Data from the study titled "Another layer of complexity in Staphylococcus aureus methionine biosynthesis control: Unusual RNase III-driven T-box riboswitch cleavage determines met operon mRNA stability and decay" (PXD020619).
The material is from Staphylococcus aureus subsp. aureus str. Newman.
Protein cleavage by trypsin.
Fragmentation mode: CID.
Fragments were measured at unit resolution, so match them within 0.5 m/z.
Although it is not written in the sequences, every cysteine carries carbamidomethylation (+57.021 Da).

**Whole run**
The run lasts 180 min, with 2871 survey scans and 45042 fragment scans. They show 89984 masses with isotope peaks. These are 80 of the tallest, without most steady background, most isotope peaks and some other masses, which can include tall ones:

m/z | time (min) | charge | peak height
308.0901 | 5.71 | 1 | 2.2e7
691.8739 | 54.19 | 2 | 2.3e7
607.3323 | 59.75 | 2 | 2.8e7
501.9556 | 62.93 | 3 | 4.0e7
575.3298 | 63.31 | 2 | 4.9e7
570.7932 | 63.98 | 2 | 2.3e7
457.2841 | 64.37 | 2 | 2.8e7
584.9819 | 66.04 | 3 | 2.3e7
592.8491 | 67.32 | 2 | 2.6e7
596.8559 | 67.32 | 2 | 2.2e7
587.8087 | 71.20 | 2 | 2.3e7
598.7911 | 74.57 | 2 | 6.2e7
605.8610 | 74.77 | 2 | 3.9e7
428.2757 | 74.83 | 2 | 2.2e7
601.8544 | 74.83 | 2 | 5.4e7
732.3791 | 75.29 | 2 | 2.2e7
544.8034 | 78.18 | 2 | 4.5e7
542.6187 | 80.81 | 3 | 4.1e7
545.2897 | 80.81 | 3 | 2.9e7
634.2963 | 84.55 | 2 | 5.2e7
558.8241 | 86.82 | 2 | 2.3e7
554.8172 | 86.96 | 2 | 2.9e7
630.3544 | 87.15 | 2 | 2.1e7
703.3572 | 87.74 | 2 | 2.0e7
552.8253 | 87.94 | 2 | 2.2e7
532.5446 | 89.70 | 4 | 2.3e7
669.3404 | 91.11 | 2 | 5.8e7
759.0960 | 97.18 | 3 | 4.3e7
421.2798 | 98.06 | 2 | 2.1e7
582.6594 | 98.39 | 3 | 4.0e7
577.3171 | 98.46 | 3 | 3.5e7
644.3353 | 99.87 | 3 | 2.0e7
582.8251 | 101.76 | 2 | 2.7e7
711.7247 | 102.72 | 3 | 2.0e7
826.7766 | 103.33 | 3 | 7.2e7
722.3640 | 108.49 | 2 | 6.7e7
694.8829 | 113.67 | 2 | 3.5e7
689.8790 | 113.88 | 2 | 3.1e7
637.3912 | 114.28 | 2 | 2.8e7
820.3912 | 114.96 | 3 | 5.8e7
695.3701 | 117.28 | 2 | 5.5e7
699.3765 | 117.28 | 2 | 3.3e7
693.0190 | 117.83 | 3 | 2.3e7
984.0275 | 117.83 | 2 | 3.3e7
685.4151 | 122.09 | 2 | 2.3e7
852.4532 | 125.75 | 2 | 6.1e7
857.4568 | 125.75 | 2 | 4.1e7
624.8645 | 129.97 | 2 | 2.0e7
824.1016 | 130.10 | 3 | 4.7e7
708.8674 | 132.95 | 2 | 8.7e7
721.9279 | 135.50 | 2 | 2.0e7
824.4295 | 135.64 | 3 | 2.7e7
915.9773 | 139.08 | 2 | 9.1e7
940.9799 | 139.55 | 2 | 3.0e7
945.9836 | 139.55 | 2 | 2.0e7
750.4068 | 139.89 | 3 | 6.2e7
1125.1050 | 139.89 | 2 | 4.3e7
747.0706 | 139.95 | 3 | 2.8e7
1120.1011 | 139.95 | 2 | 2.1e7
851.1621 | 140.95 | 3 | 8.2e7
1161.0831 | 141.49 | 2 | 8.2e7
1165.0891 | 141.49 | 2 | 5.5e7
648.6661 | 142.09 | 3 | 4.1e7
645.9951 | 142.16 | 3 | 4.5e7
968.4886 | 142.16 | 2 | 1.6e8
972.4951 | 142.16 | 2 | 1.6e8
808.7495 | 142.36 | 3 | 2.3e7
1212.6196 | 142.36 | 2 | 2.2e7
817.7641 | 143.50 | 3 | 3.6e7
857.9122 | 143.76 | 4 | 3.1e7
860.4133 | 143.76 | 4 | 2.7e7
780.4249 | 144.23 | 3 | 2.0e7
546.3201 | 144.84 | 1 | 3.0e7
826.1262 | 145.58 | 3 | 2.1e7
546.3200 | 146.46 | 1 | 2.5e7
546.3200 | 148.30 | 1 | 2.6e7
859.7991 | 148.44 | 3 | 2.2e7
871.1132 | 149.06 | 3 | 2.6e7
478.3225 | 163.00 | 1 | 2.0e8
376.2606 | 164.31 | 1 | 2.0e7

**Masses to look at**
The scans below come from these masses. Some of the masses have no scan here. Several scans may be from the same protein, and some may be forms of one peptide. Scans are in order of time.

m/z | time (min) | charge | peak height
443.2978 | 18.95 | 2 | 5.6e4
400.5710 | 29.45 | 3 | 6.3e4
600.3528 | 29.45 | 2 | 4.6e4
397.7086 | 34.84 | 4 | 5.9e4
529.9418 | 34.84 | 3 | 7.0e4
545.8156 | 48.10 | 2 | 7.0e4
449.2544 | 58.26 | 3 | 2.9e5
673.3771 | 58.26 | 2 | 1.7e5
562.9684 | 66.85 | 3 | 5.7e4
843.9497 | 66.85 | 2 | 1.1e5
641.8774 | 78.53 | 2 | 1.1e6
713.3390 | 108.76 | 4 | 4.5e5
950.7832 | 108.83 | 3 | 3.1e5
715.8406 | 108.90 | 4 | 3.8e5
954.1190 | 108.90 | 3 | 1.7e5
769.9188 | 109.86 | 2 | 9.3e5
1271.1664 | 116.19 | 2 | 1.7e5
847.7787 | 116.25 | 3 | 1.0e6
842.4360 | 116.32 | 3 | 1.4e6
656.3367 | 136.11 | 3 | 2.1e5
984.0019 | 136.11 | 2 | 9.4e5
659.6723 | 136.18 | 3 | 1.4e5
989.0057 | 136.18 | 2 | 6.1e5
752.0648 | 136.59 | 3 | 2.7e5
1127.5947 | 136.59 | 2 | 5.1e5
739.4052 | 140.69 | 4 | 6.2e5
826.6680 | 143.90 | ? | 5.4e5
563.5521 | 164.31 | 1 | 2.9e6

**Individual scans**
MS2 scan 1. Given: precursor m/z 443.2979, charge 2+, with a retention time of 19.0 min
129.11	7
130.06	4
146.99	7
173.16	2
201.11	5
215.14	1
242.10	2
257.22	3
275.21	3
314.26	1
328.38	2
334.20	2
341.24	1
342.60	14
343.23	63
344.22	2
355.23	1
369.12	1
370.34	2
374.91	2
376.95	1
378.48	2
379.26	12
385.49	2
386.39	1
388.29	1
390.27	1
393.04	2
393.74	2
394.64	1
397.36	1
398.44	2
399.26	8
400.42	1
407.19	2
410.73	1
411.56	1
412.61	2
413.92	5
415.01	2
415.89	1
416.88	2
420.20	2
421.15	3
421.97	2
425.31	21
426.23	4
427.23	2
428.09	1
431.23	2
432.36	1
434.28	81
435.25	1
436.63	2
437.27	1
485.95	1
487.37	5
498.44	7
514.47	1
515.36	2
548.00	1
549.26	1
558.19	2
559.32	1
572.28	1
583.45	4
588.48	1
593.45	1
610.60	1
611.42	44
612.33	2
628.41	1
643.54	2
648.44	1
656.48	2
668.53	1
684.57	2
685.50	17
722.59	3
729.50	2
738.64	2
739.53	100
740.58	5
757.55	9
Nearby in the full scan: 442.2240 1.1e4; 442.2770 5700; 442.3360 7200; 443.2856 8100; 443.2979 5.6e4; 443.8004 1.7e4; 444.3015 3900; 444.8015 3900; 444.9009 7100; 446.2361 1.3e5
Rank 1: RLEVLKK - 95%
Protein: DEAD-box ATP-dependent RNA helicase CshA (cshA, Q99SH6)
Annotated peaks: 146.99 [y1], 275.21 [y2], 487.37 [y4], 399.26 [b3], 498.44 [b4], 611.42 [b5], 739.53 [b6], 257.22 [y2-H2O], 583.45 [a5], 434.28 [precursor-H2O^2+], 400.42 [b3 M+1], 612.33 [b5 M+1], 740.58 [b6 M+1]

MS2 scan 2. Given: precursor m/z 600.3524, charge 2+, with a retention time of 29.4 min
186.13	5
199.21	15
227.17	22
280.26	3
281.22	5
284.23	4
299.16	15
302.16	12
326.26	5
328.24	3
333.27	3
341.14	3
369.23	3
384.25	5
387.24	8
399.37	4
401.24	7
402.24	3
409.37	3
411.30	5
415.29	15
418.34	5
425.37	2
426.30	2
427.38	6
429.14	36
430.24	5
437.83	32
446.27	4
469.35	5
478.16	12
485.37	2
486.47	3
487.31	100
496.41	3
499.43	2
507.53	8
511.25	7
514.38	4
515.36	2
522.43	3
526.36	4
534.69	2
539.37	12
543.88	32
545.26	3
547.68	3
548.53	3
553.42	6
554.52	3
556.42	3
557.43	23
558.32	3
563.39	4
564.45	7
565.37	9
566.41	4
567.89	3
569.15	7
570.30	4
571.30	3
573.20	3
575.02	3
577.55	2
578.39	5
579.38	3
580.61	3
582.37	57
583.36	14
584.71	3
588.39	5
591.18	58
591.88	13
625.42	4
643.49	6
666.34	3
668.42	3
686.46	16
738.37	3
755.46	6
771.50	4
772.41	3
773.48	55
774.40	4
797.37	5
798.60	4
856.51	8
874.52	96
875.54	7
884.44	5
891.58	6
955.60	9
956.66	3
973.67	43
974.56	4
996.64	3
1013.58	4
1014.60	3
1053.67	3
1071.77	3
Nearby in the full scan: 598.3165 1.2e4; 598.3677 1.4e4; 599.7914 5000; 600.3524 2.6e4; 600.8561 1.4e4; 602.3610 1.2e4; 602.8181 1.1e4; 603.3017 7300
Rank 1: LLVTSEKPGAGK - 99%
Protein: non-specific protein-tyrosine kinase (capB, A0A0H3K5M2)
Annotated peaks: 429.14 [y5], 557.43 [y6], 686.46 [y7], 773.48 [y8], 387.24 [y8^2+], 874.52 [y9], 437.83 [y9^2+], 973.67 [y10], 487.31 [y10^2+], 543.88 [y11^2+], 227.17 [b2], 326.26 [b3], 427.38 [b4], 514.38 [b5], 643.49 [b6], 771.50 [b7], 996.64 [b10], 1053.67 [b11], 186.13 [y2-H2O], 411.30 [y5-H2O], 539.37 [y6-H2O], 668.42 [y7-H2O], 755.46 [y8-H2O], 856.51 [y9-H2O], 955.60 [y10-H2O], 409.37 [b4-H2O], 496.41 [b5-H2O], 625.42 [b6-H2O], 199.21 [a2], 399.37 [a4], 486.47 [a5], 591.18 [precursor-H2O^2+], 430.24 [y5 M+1], 558.32 [y6 M+1], 772.41 [b7 M+1], 774.40 [y8 M+1], 875.54 [y9 M+1], 956.66 [y10-H2O M+1], 974.56 [y10 M+1]

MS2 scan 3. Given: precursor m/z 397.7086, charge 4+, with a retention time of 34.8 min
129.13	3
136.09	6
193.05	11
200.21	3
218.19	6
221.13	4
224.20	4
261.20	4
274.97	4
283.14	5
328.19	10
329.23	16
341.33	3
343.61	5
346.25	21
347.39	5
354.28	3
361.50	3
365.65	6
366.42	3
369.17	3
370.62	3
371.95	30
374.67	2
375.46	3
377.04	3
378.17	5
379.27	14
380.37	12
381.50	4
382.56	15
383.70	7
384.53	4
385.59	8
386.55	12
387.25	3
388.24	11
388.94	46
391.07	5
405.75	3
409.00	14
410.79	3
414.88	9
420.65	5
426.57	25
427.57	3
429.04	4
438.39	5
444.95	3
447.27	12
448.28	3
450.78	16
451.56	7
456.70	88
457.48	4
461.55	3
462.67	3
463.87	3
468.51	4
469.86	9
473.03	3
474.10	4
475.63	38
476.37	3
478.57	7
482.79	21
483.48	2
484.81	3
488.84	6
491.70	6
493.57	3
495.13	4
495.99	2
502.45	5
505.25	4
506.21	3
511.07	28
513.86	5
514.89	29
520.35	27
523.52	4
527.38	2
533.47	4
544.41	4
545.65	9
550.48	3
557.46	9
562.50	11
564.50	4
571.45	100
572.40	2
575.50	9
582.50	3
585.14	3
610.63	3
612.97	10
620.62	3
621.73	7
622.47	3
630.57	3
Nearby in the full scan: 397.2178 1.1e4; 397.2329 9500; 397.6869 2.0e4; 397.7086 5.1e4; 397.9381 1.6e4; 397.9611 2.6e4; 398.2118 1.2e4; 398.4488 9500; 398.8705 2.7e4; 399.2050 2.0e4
Rank 1: GYKAEGLHGDITQAK - 99%
Protein: DEAD-box ATP-dependent RNA helicase CshA (cshA, Q99SH6)
Annotated peaks: 218.19 [y2], 346.25 [y3], 447.27 [y4], 520.35 [y10^2+], 456.70 [y13^3+], 221.13 [b2], 514.89 [b10^2+], 571.45 [b11^2+], 562.50 [b11-H2O^2+], 612.97 [b12-H2O^2+], 193.05 [a2], 328.19 [y3-H2O or y9^3+], 136.09 [imm. Y], 448.28 [y4 M+1]

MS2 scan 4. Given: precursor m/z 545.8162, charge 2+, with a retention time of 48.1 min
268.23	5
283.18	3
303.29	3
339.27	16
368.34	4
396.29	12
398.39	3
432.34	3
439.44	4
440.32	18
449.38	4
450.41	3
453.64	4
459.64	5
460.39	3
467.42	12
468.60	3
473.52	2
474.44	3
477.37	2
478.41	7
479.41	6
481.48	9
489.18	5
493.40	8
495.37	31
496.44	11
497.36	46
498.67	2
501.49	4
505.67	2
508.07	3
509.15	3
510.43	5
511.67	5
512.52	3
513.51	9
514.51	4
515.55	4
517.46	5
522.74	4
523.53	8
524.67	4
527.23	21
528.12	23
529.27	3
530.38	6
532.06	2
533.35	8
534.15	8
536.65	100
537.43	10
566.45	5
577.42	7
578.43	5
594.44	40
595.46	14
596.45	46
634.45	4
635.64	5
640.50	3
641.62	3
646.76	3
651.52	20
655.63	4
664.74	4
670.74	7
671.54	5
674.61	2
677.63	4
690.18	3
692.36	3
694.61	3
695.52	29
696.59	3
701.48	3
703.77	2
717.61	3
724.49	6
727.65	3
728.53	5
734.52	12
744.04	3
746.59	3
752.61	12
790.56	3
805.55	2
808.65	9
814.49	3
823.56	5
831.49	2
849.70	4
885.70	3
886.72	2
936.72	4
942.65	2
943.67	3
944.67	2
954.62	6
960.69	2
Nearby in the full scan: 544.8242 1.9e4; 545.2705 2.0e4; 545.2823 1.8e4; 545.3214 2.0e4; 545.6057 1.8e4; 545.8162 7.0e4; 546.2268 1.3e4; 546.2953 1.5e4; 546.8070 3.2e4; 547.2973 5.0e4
Rank 1: GPQIVVGTPGR(+10) - 99%
Protein: DEAD-box ATP-dependent RNA helicase CshA (cshA, Q99SH6)
Annotated peaks: 339.27 [y3], 440.32 [y4], 497.36 [y5], 596.45 [y6], 695.52 [y7], 808.65 [y8], 936.72 [y9], 283.18 [b3], 396.29 [b4], 495.37 [b5], 594.44 [b6], 651.52 [b7], 752.61 [b8], 790.56 [y8-H2O], 477.37 [b5-H2O], 577.42 [b6-NH3], 634.45 [b7-NH3], 734.52 [b8-H2O], 368.34 [a4], 467.42 [a5], 536.65 [precursor-H2O^2+], 496.44 [b5 M+1], 595.46 [b6 M+1], 696.59 [y7 M+1]

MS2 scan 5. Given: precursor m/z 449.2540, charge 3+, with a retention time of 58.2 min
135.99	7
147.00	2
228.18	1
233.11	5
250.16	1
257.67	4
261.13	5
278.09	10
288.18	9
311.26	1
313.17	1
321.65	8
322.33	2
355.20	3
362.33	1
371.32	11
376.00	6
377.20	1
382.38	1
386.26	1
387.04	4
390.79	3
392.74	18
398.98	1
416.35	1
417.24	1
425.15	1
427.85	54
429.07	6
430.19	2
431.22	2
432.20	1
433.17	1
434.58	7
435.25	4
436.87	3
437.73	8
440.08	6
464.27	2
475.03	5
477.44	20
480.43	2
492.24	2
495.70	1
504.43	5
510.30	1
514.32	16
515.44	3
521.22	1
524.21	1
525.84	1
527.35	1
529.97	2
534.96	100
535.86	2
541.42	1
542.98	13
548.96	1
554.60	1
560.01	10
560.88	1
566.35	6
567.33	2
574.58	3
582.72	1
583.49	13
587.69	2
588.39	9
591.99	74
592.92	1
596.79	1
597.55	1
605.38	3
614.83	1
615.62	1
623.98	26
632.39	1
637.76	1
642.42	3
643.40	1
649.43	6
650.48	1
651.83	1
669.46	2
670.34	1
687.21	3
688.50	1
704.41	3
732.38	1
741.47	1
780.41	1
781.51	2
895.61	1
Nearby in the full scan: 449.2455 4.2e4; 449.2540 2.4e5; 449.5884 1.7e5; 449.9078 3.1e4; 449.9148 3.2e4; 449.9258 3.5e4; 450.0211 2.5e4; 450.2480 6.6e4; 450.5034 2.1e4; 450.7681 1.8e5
Rank 1: YNDVLVKPEIR - 99%
Protein: Tryptophan--tRNA ligase (trpS, P67592)
Annotated peaks: 288.18 [y2], 514.32 [y4], 257.67 [y4^2+], 642.42 [y5], 321.65 [y5^2+], 371.32 [y6^2+], 427.85 [y7^2+], 477.44 [y8^2+], 534.96 [y9^2+], 591.99 [y10^2+], 278.09 [b2], 492.24 [b4], 605.38 [b5], 704.41 [b6], 529.97 [b9^2+], 261.13 [b2-NH3], 515.44 [y4 M+1], 643.40 [y5 M+1]

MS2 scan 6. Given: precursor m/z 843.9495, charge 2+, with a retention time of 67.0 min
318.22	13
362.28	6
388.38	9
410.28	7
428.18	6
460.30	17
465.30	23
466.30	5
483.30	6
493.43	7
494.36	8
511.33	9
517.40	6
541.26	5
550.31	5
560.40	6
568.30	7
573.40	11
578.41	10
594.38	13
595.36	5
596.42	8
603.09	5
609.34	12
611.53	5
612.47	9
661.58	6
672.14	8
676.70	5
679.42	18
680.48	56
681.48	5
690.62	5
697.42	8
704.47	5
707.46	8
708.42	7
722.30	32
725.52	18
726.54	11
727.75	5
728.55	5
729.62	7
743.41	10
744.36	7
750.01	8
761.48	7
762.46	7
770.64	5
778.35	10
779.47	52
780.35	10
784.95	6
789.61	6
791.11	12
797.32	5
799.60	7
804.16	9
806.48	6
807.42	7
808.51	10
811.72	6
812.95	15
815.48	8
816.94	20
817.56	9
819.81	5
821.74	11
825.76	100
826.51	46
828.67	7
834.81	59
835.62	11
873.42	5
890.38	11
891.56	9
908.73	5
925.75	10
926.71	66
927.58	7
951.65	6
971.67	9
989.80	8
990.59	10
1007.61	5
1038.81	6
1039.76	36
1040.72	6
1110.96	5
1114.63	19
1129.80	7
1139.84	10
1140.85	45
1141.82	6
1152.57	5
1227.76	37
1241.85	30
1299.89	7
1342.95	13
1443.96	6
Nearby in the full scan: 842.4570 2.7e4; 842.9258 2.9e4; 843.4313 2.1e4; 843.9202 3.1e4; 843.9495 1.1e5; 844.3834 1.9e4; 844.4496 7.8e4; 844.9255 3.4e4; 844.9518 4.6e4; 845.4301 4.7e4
Rank 1: ENTTTTLFVYEK(+8)PK(+8) - 99%
Protein: non-specific protein-tyrosine kinase (capB, A0A0H3K5M2)
Annotated peaks: 388.38 [y3], 517.40 [y4], 680.48 [y5], 779.47 [y6], 926.71 [y7], 1039.76 [y8], 1140.85 [y9], 1241.85 [y10], 1342.95 [y11], 1443.96 [y12], 722.30 [y12^2+], 761.48 [b7], 1007.61 [b9], 1299.89 [b11], 428.18 [b4-H2O], 743.41 [b7-H2O], 990.59 [b9-NH3], 1152.57 [b10-H2O], 834.81 [precursor-H2O^2+], 681.48 [y5 M+1], 780.35 [y6 M+1], 927.58 [y7 M+1], 1040.72 [y8 M+1], 1141.82 [y9 M+1]

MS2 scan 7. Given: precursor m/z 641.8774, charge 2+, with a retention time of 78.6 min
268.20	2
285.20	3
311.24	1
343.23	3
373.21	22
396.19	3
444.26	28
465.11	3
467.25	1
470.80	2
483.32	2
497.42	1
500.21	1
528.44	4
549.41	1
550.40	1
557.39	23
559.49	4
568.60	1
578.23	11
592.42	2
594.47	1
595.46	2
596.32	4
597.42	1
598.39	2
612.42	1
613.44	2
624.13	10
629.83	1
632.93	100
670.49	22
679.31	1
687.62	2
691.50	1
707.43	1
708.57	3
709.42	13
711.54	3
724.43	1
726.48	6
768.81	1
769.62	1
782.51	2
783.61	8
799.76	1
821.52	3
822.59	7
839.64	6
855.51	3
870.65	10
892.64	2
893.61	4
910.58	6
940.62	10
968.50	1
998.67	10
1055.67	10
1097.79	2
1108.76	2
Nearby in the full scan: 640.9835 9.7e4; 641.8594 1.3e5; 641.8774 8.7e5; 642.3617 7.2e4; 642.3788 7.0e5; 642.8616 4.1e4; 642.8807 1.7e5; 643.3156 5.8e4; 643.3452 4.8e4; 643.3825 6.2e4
Rank 1: QGVQSLILAPTR - 99%
Protein: DEAD-box ATP-dependent RNA helicase CshA (cshA, Q99SH6)
Annotated peaks: 373.21 [y3], 444.26 [y4], 557.39 [y5], 670.49 [y6], 783.61 [y7], 870.65 [y8], 998.67 [y9], 578.23 [y11^2+], 285.20 [b3], 613.44 [b6], 726.48 [b7], 839.64 [b8], 910.58 [b9], 396.19 [b4-NH3], 483.32 [b5-NH3], 596.32 [b6-NH3], 708.57 [b7-H2O], 709.42 [b7-NH3], 821.52 [b8-H2O], 822.59 [b8-NH3], 892.64 [b9-H2O], 893.61 [b9-NH3], 632.93 [precursor-H2O^2+], 597.42 [b6-NH3 M+1]

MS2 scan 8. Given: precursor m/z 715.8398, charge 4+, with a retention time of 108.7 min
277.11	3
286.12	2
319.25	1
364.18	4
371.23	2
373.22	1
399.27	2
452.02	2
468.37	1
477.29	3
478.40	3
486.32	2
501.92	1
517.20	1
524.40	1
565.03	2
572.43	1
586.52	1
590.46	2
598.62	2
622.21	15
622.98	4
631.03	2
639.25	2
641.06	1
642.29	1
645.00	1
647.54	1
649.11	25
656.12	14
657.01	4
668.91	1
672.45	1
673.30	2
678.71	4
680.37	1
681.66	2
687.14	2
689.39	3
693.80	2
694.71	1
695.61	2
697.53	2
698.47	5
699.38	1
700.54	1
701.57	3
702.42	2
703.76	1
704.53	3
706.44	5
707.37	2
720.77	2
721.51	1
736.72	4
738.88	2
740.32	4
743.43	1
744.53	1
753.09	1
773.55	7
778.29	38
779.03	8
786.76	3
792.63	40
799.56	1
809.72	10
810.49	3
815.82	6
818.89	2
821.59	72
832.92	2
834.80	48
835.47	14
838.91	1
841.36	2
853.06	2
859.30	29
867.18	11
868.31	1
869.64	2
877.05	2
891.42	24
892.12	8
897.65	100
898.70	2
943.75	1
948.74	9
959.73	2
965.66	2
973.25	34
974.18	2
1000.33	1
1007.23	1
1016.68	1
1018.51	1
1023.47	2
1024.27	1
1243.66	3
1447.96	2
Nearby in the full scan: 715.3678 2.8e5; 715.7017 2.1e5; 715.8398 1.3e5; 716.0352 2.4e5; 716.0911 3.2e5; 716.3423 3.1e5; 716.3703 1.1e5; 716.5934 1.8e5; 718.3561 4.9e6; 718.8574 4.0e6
Rank 1: GLDISGVSHVYNFDIPQDTESYTHR(+10) - 99%
Protein: DEAD-box ATP-dependent RNA helicase CshA (cshA, Q99SH6)
Annotated peaks: 673.30 [y5], 1243.66 [y10], 867.18 [y14^2+], 948.74 [y15^2+], 773.55 [y19^3+], 792.63 [y20^3+], 821.59 [y21^3+], 859.30 [y22^3+], 897.65 [y23^3+], 286.12 [b3], 486.32 [b5], 965.66 [b10], 695.61 [b13^2+], 656.12 [y5-NH3], 891.42 [y23-H2O^3+], 622.21 [b12^2+ or y10^2+], 809.72 [b15^2+ or y13^2+], 657.01 [y5-NH3 M+1]

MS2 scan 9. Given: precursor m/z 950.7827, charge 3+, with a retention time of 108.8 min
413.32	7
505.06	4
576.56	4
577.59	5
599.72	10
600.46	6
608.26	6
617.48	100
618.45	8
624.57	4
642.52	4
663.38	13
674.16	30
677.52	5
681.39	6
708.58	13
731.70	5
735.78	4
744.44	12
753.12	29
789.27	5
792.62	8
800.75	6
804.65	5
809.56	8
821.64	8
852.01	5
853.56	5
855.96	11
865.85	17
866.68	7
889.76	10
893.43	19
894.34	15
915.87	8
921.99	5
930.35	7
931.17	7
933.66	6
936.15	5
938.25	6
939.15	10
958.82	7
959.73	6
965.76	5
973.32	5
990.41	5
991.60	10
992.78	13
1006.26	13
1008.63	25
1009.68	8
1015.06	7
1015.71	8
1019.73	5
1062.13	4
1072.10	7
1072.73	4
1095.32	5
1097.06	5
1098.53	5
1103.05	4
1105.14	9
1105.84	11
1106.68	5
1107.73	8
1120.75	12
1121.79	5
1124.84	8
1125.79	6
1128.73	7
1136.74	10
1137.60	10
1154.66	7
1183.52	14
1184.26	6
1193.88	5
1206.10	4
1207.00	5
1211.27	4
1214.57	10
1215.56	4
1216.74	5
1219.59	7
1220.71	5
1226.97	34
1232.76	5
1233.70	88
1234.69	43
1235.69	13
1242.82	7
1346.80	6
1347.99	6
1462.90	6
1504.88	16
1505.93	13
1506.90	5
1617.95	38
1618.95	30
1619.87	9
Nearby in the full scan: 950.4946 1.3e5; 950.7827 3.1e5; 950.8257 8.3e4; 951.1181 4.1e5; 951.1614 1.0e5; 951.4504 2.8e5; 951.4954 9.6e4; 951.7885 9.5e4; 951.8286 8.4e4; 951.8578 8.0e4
Relative to scan 8, this peptide measures about 10.00 Da lighter. Shared peaks include scan 8's b10. Shifted by that mass, divided by the ion's charge: that scan's y5 to 663.38, y10 to 1233.70, y22^3+ to 855.96.
Rank 1: GLDISGVSHVYNFDIPQDTESYTHR - 99%
Protein: DEAD-box ATP-dependent RNA helicase CshA (cshA, Q99SH6)
Annotated peaks: 413.32 [y3], 576.56 [y4], 663.38 [y5], 792.62 [y6], 893.43 [y7], 1008.63 [y8], 1136.74 [y9], 1233.70 [y10], 617.48 [y10^2+], 1346.80 [y11], 674.16 [y11^2+], 1105.14 [y18^2+], 1154.66 [y19^2+], 1183.52 [y20^2+], 1226.97 [y21^2+], 855.96 [y22^3+], 642.52 [b7], 965.76 [b10], 1128.73 [b11], 1242.82 [b12], 1504.88 [b14], 753.12 [b14^2+], 1617.95 [b15], 809.56 [b15^2+], 991.60 [y8-NH3], 624.57 [b7-H2O], 1009.68 [y8 M+1], 1234.69 [y10 M+1], 1347.99 [y11 M+1], 1505.93 [b14 M+1], 1618.95 [b15 M+1]

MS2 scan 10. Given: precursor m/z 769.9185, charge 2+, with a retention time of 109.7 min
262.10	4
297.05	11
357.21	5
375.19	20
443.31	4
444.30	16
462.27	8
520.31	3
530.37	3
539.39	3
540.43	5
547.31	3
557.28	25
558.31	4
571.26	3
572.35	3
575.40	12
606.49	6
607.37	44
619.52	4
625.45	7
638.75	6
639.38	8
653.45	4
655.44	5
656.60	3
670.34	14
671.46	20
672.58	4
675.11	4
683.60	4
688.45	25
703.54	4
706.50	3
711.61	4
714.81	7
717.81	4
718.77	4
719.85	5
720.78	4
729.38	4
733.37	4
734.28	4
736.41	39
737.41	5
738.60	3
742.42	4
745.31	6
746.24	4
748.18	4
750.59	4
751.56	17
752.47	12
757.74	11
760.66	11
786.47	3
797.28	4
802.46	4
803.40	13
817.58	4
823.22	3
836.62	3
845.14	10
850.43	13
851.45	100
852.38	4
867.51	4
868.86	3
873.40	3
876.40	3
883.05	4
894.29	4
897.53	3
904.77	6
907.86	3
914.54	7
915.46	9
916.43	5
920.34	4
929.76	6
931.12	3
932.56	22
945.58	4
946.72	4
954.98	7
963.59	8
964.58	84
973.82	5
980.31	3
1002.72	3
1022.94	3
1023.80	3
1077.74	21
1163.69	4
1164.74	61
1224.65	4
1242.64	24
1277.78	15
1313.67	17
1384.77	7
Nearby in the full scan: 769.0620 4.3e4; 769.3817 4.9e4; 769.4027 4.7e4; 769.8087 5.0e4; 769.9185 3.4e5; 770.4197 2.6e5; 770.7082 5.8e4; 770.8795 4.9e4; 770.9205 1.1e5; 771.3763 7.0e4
Rank 1: NFISLLDEPNVAAK(+8) - 99%
Protein: Tryptophan--tRNA ligase (trpS, P67592)
Annotated peaks: 297.05 [y3], 607.37 [y6], 736.41 [y7], 851.45 [y8], 964.58 [y9], 1077.74 [y10], 1164.74 [y11], 1277.78 [y12], 262.10 [b2], 375.19 [b3], 462.27 [b4], 575.40 [b5], 688.45 [b6], 803.40 [b7], 932.56 [b8], 1242.64 [b11], 1313.67 [b12], 1384.77 [b13], 357.21 [b3-H2O], 444.30 [b4-H2O], 557.28 [b5-H2O], 670.34 [b6-H2O], 671.46 [b6-NH3], 786.47 [b7-NH3], 914.54 [b8-H2O], 915.46 [b8-NH3], 1224.65 [b11-H2O], 547.31 [a5], 672.58 [b6-NH3 M+1], 737.41 [y7 M+1], 852.38 [y8 M+1], 916.43 [b8-NH3 M+1]

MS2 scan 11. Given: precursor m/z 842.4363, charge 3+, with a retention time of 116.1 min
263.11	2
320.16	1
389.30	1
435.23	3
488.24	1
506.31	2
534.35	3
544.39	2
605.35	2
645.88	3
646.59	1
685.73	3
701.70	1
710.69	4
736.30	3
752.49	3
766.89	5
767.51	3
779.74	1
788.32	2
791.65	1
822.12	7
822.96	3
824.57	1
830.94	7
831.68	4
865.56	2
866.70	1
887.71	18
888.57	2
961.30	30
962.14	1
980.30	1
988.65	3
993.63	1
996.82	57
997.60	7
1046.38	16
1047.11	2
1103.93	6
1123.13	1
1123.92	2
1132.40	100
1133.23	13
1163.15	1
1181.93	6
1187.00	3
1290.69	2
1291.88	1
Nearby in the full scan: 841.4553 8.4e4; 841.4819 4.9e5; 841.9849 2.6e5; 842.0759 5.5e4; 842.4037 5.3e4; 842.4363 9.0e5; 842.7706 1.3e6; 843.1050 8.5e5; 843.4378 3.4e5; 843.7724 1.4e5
Rank 1: YVGDVAFLQIEPVEGELNYNKK - 99%
Protein: Uncharacterized protein (NWMN_1635, A0A0H3KDC8)
Annotated peaks: 1290.69 [y11], 645.88 [y11^2+], 710.69 [y12^2+], 766.89 [y13^2+], 830.94 [y14^2+], 887.71 [y15^2+], 961.30 [y16^2+], 996.82 [y17^2+], 1046.38 [y18^2+], 1103.93 [y19^2+], 736.30 [y19^3+], 1132.40 [y20^2+], 788.32 [y21^3+], 435.23 [b4], 752.49 [b7], 822.12 [y14-H2O^2+], 1291.88 [y11 M+1]

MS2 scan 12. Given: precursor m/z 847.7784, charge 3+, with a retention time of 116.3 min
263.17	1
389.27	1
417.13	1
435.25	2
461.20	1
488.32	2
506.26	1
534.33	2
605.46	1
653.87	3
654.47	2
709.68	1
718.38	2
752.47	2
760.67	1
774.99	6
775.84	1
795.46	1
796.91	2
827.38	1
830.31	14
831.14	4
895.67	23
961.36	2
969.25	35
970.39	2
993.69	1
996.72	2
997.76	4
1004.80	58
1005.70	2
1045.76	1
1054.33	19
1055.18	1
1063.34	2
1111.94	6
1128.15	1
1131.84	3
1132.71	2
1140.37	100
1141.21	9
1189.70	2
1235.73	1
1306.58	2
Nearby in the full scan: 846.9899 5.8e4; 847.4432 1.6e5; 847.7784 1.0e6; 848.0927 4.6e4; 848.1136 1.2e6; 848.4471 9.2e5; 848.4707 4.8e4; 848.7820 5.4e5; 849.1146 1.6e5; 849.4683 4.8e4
Against scan 11, the neutral mass is about 16.03 Da heavier. Moved by the same mass, divided by the ion's charge: scan 11's y11^2+ to 653.87, y12^2+ to 718.38, y13^2+ to 774.99, y15^2+ to 895.67, y16^2+ to 969.25.
Rank 1: YVGDVAFLQIEPVEGELNYNK(+8)K(+8) - 99%
Protein: Uncharacterized protein (NWMN_1635, A0A0H3KDC8)
Annotated peaks: 653.87 [y11^2+], 718.38 [y12^2+], 774.99 [y13^2+], 895.67 [y15^2+], 969.25 [y16^2+], 1004.80 [y17^2+], 1054.33 [y18^2+], 1111.94 [y19^2+], 1140.37 [y20^2+], 1189.70 [y21^2+], 830.31 [y14-H2O^2+]

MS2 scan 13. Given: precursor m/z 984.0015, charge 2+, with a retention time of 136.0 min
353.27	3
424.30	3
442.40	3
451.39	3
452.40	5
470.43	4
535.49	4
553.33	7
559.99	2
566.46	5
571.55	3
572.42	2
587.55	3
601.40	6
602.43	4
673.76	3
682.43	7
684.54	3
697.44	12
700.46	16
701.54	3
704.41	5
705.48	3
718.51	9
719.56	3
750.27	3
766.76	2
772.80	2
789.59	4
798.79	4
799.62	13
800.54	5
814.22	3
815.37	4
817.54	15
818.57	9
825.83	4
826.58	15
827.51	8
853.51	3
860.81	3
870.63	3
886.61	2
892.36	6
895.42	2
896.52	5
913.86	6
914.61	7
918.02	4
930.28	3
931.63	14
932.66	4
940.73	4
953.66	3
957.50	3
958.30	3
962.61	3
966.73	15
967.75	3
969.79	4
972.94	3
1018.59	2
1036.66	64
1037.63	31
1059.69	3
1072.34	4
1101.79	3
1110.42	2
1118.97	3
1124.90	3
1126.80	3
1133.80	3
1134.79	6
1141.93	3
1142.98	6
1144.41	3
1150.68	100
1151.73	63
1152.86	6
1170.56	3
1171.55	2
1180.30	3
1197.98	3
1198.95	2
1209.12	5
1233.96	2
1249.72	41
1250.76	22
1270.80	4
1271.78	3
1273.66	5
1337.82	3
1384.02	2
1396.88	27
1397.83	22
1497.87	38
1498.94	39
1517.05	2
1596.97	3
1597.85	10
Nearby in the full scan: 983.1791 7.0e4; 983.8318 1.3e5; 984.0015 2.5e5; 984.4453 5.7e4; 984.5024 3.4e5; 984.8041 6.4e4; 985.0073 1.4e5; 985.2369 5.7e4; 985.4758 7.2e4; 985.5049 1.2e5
Rank 1: EGIAVTFVNPIEMDYIR - 99%
Protein: DEAD-box ATP-dependent RNA helicase CshA (cshA, Q99SH6)
Annotated peaks: 451.39 [y3], 566.46 [y4], 697.44 [y5], 826.58 [y6], 1036.66 [y8], 1150.68 [y9], 1249.72 [y10], 1396.88 [y11], 1497.87 [y12], 1596.97 [y13], 470.43 [b5], 571.55 [b6], 718.51 [b7], 817.54 [b8], 931.63 [b9], 1270.80 [b12], 1018.59 [y8-H2O], 353.27 [b4-H2O], 452.40 [b5-H2O], 553.33 [b6-H2O], 700.46 [b7-H2O], 914.61 [b9-NH3], 1498.94 [b14-H2O], 442.40 [a5], 789.59 [a8], 701.54 [b7-H2O M+1], 719.56 [b7 M+1], 818.57 [b8 M+1], 827.51 [y6 M+1], 932.66 [b9 M+1], 1037.63 [y8 M+1], 1151.73 [y9 M+1], 1250.76 [y10 M+1], 1271.78 [b12 M+1], 1397.83 [y11 M+1]

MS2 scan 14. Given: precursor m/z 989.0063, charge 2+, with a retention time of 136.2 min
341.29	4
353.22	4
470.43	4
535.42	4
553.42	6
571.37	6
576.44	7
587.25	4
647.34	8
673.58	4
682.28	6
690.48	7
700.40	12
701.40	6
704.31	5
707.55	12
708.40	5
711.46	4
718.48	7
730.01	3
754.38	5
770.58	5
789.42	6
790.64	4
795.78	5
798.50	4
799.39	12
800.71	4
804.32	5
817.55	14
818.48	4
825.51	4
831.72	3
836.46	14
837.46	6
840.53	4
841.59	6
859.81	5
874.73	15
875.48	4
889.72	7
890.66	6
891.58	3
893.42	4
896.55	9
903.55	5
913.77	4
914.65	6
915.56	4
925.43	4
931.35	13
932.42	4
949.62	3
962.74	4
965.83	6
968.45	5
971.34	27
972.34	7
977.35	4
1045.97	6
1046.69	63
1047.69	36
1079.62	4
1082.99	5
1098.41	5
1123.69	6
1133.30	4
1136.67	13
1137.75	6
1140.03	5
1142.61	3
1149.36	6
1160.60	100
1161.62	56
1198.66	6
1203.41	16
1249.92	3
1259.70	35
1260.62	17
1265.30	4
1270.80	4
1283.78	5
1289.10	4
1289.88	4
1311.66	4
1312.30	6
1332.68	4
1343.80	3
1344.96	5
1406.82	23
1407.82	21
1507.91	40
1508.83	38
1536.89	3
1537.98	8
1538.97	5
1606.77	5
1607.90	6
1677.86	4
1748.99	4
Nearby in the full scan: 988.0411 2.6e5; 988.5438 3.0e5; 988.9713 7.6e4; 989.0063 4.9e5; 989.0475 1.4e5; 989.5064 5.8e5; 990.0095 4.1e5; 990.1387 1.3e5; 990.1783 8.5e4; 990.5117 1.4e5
Compared with scan 13, this peptide measures about 10.01 Da heavier. Recurring here: that scan's b5, b6, b7, b8 and b12. Shifted by that mass: scan 13's y4 to 576.44, y5 to 707.55, y6 to 836.46, y8 to 1046.69, y9 to 1160.60.
Rank 1: EGIAVTFVNPIEMDYIR(+10) - 99%
Protein: DEAD-box ATP-dependent RNA helicase CshA (cshA, Q99SH6)
Annotated peaks: 576.44 [y4], 707.55 [y5], 836.46 [y6], 949.62 [y7], 1046.69 [y8], 1160.60 [y9], 1259.70 [y10], 1406.82 [y11], 1507.91 [y12], 1606.77 [y13], 1677.86 [y14], 470.43 [b5], 571.37 [b6], 718.48 [b7], 817.55 [b8], 1270.80 [b12], 1142.61 [y9-H2O], 353.22 [b4-H2O], 553.42 [b6-H2O], 700.40 [b7-H2O], 799.39 [b8-H2O], 914.65 [b9-NH3], 1123.69 [b11-H2O], 701.40 [b7-H2O M+1], 708.40 [y5 M+1], 837.46 [y6 M+1], 915.56 [b9-NH3 M+1], 1047.69 [y8 M+1], 1161.62 [y9 M+1], 1260.62 [y10 M+1], 1407.82 [y11 M+1], 1508.83 [y12 M+1]

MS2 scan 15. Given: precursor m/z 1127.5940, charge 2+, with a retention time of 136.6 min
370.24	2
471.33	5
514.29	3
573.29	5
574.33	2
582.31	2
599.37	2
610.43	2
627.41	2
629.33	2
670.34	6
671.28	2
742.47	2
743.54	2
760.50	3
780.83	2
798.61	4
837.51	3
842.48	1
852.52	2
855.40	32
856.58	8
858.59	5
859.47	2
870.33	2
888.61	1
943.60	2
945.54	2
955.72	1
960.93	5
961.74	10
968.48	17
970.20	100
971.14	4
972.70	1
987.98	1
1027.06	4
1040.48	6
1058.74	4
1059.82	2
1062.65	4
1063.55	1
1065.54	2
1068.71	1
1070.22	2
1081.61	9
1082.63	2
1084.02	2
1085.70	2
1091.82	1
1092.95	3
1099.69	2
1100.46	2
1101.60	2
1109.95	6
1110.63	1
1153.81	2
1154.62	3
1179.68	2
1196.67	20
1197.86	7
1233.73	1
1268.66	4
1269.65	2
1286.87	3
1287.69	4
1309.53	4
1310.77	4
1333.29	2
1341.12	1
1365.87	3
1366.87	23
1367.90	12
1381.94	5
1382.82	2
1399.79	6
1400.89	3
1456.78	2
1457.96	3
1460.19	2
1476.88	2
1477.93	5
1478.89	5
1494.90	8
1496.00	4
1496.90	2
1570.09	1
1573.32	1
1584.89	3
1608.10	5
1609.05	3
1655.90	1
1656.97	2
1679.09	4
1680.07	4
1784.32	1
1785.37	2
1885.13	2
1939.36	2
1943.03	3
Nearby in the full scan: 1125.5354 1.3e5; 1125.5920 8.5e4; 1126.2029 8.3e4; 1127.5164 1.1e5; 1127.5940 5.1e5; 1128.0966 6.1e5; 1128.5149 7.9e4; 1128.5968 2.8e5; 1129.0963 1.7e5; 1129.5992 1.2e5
Rank 1: DSIPYALQGIDILGQAQTGTGK(+8) - 99%
Protein: DEAD-box ATP-dependent RNA helicase CshA (cshA, Q99SH6)
Annotated peaks: 370.24 [y4], 471.33 [y5], 599.37 [y6], 670.34 [y7], 798.61 [y8], 855.40 [y9], 968.48 [y10], 1081.61 [y11], 1196.67 [y12], 1366.87 [y14], 1494.90 [y15], 1608.10 [y16], 1679.09 [y17], 970.20 [y19^2+], 760.50 [b7], 945.54 [b9], 1058.74 [b10], 1286.87 [b12], 1399.79 [b13], 1456.78 [b14], 1584.89 [b15], 837.51 [y9-H2O], 1179.68 [y12-NH3], 1477.93 [y15-NH3], 629.33 [b6-H2O], 742.47 [b7-H2O], 1040.48 [b10-H2O], 1268.66 [b12-H2O], 1381.94 [b13-H2O], 671.28 [y7 M+1], 856.58 [y9 M+1], 1059.82 [b10 M+1], 1082.63 [y11 M+1], 1197.86 [y12 M+1], 1367.90 [y14 M+1], 1400.89 [b13 M+1], 1478.89 [y15-NH3 M+1], 1496.00 [y15 M+1], 1609.05 [y16 M+1], 1680.07 [y17 M+1]

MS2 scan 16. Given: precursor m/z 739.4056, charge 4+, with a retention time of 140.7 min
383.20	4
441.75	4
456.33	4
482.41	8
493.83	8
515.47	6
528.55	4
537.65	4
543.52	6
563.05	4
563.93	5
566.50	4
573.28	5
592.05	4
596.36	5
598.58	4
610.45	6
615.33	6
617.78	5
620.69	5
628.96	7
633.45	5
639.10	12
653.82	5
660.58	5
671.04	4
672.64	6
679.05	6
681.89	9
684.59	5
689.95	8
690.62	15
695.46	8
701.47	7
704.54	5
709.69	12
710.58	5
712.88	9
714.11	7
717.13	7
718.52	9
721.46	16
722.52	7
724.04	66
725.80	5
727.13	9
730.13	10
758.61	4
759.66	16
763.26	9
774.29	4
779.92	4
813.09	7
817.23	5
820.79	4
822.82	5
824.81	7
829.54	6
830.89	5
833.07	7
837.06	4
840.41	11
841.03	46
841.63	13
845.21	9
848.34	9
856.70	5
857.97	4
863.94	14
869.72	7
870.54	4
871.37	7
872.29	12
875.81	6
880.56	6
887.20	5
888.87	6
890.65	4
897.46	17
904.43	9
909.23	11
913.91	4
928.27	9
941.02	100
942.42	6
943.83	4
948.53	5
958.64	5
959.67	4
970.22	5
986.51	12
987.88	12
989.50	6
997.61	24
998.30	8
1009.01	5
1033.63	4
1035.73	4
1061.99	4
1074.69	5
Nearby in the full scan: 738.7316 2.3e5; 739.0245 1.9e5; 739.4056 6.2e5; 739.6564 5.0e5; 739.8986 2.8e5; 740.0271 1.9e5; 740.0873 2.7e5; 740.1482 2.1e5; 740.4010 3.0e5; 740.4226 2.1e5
Rank 1: DNK(+8)PGITNLISIYAGLTDMPIK(+8)DIEAK(+8) - 99%
Protein: Tryptophan--tRNA ligase (trpS, P67592)
Annotated peaks: 639.10 [y11^2+], 724.04 [y13^2+], 759.66 [y14^2+], 841.03 [y15^2+], 897.46 [y16^2+], 941.02 [y17^2+], 997.61 [y18^2+], 863.94 [y24^3+], 909.23 [y25^3+], 633.45 [b6], 848.34 [b8], 1074.69 [b10]

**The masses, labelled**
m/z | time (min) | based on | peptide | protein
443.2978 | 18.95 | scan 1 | RLEVLKK | cshA
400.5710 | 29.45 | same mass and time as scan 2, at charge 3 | LLVTSEKPGAGK | capB
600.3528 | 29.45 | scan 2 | LLVTSEKPGAGK | capB
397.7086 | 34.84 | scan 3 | GYKAEGLHGDITQAK | cshA
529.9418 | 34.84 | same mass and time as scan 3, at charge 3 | GYKAEGLHGDITQAK | cshA
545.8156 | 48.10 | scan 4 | GPQIVVGTPGR(+10) | cshA
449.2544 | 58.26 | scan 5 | YNDVLVKPEIR | trpS
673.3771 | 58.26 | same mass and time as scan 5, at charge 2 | YNDVLVKPEIR | trpS
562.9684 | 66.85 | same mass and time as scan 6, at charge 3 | ENTTTTLFVYEK(+8)PK(+8) | capB
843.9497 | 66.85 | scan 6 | ENTTTTLFVYEK(+8)PK(+8) | capB
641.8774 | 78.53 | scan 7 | QGVQSLILAPTR | cshA
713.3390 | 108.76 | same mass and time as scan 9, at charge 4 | GLDISGVSHVYNFDIPQDTESYTHR | cshA
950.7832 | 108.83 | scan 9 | GLDISGVSHVYNFDIPQDTESYTHR | cshA
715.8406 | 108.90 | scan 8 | GLDISGVSHVYNFDIPQDTESYTHR(+10) | cshA
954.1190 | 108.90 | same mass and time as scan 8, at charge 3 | GLDISGVSHVYNFDIPQDTESYTHR(+10) | cshA
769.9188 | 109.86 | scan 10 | NFISLLDEPNVAAK(+8) | trpS
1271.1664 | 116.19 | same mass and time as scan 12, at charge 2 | YVGDVAFLQIEPVEGELNYNK(+8)K(+8) | Uncharacterized protein (A0A0H3KDC8)
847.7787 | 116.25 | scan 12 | YVGDVAFLQIEPVEGELNYNK(+8)K(+8) | Uncharacterized protein (A0A0H3KDC8)
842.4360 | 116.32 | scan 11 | YVGDVAFLQIEPVEGELNYNKK | Uncharacterized protein (A0A0H3KDC8)
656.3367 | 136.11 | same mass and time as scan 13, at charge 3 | EGIAVTFVNPIEMDYIR | cshA
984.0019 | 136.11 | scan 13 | EGIAVTFVNPIEMDYIR | cshA
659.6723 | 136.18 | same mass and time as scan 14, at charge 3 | EGIAVTFVNPIEMDYIR(+10) | cshA
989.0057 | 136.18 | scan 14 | EGIAVTFVNPIEMDYIR(+10) | cshA
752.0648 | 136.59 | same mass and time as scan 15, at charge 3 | DSIPYALQGIDILGQAQTGTGK(+8) | cshA
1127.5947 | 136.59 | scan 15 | DSIPYALQGIDILGQAQTGTGK(+8) | cshA
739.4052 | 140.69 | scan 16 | DNK(+8)PGITNLISIYAGLTDMPIK(+8)DIEAK(+8) | trpS
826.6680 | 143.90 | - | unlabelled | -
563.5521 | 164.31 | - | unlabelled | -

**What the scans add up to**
- Scans 1, 3, 4, 7, 8, 9, 13, 14 and 15: 7 peptides of DEAD-box ATP-dependent RNA helicase CshA (cshA, Q99SH6). These scans cover residues 31-52, 68-79, 119-129, 264-285, 303-327 and 337-353 of its 506 residues.
- Scans 2 and 6: 2 peptides of non-specific protein-tyrosine kinase (capB, A0A0H3K5M2). These scans cover residues 8-21 and 47-58 of its 231 residues.
- Scans 5, 10 and 16: 3 peptides of Tryptophan--tRNA ligase (trpS, P67592). These scans cover residues 166-176, 203-216 and 234-260 of its 329 residues.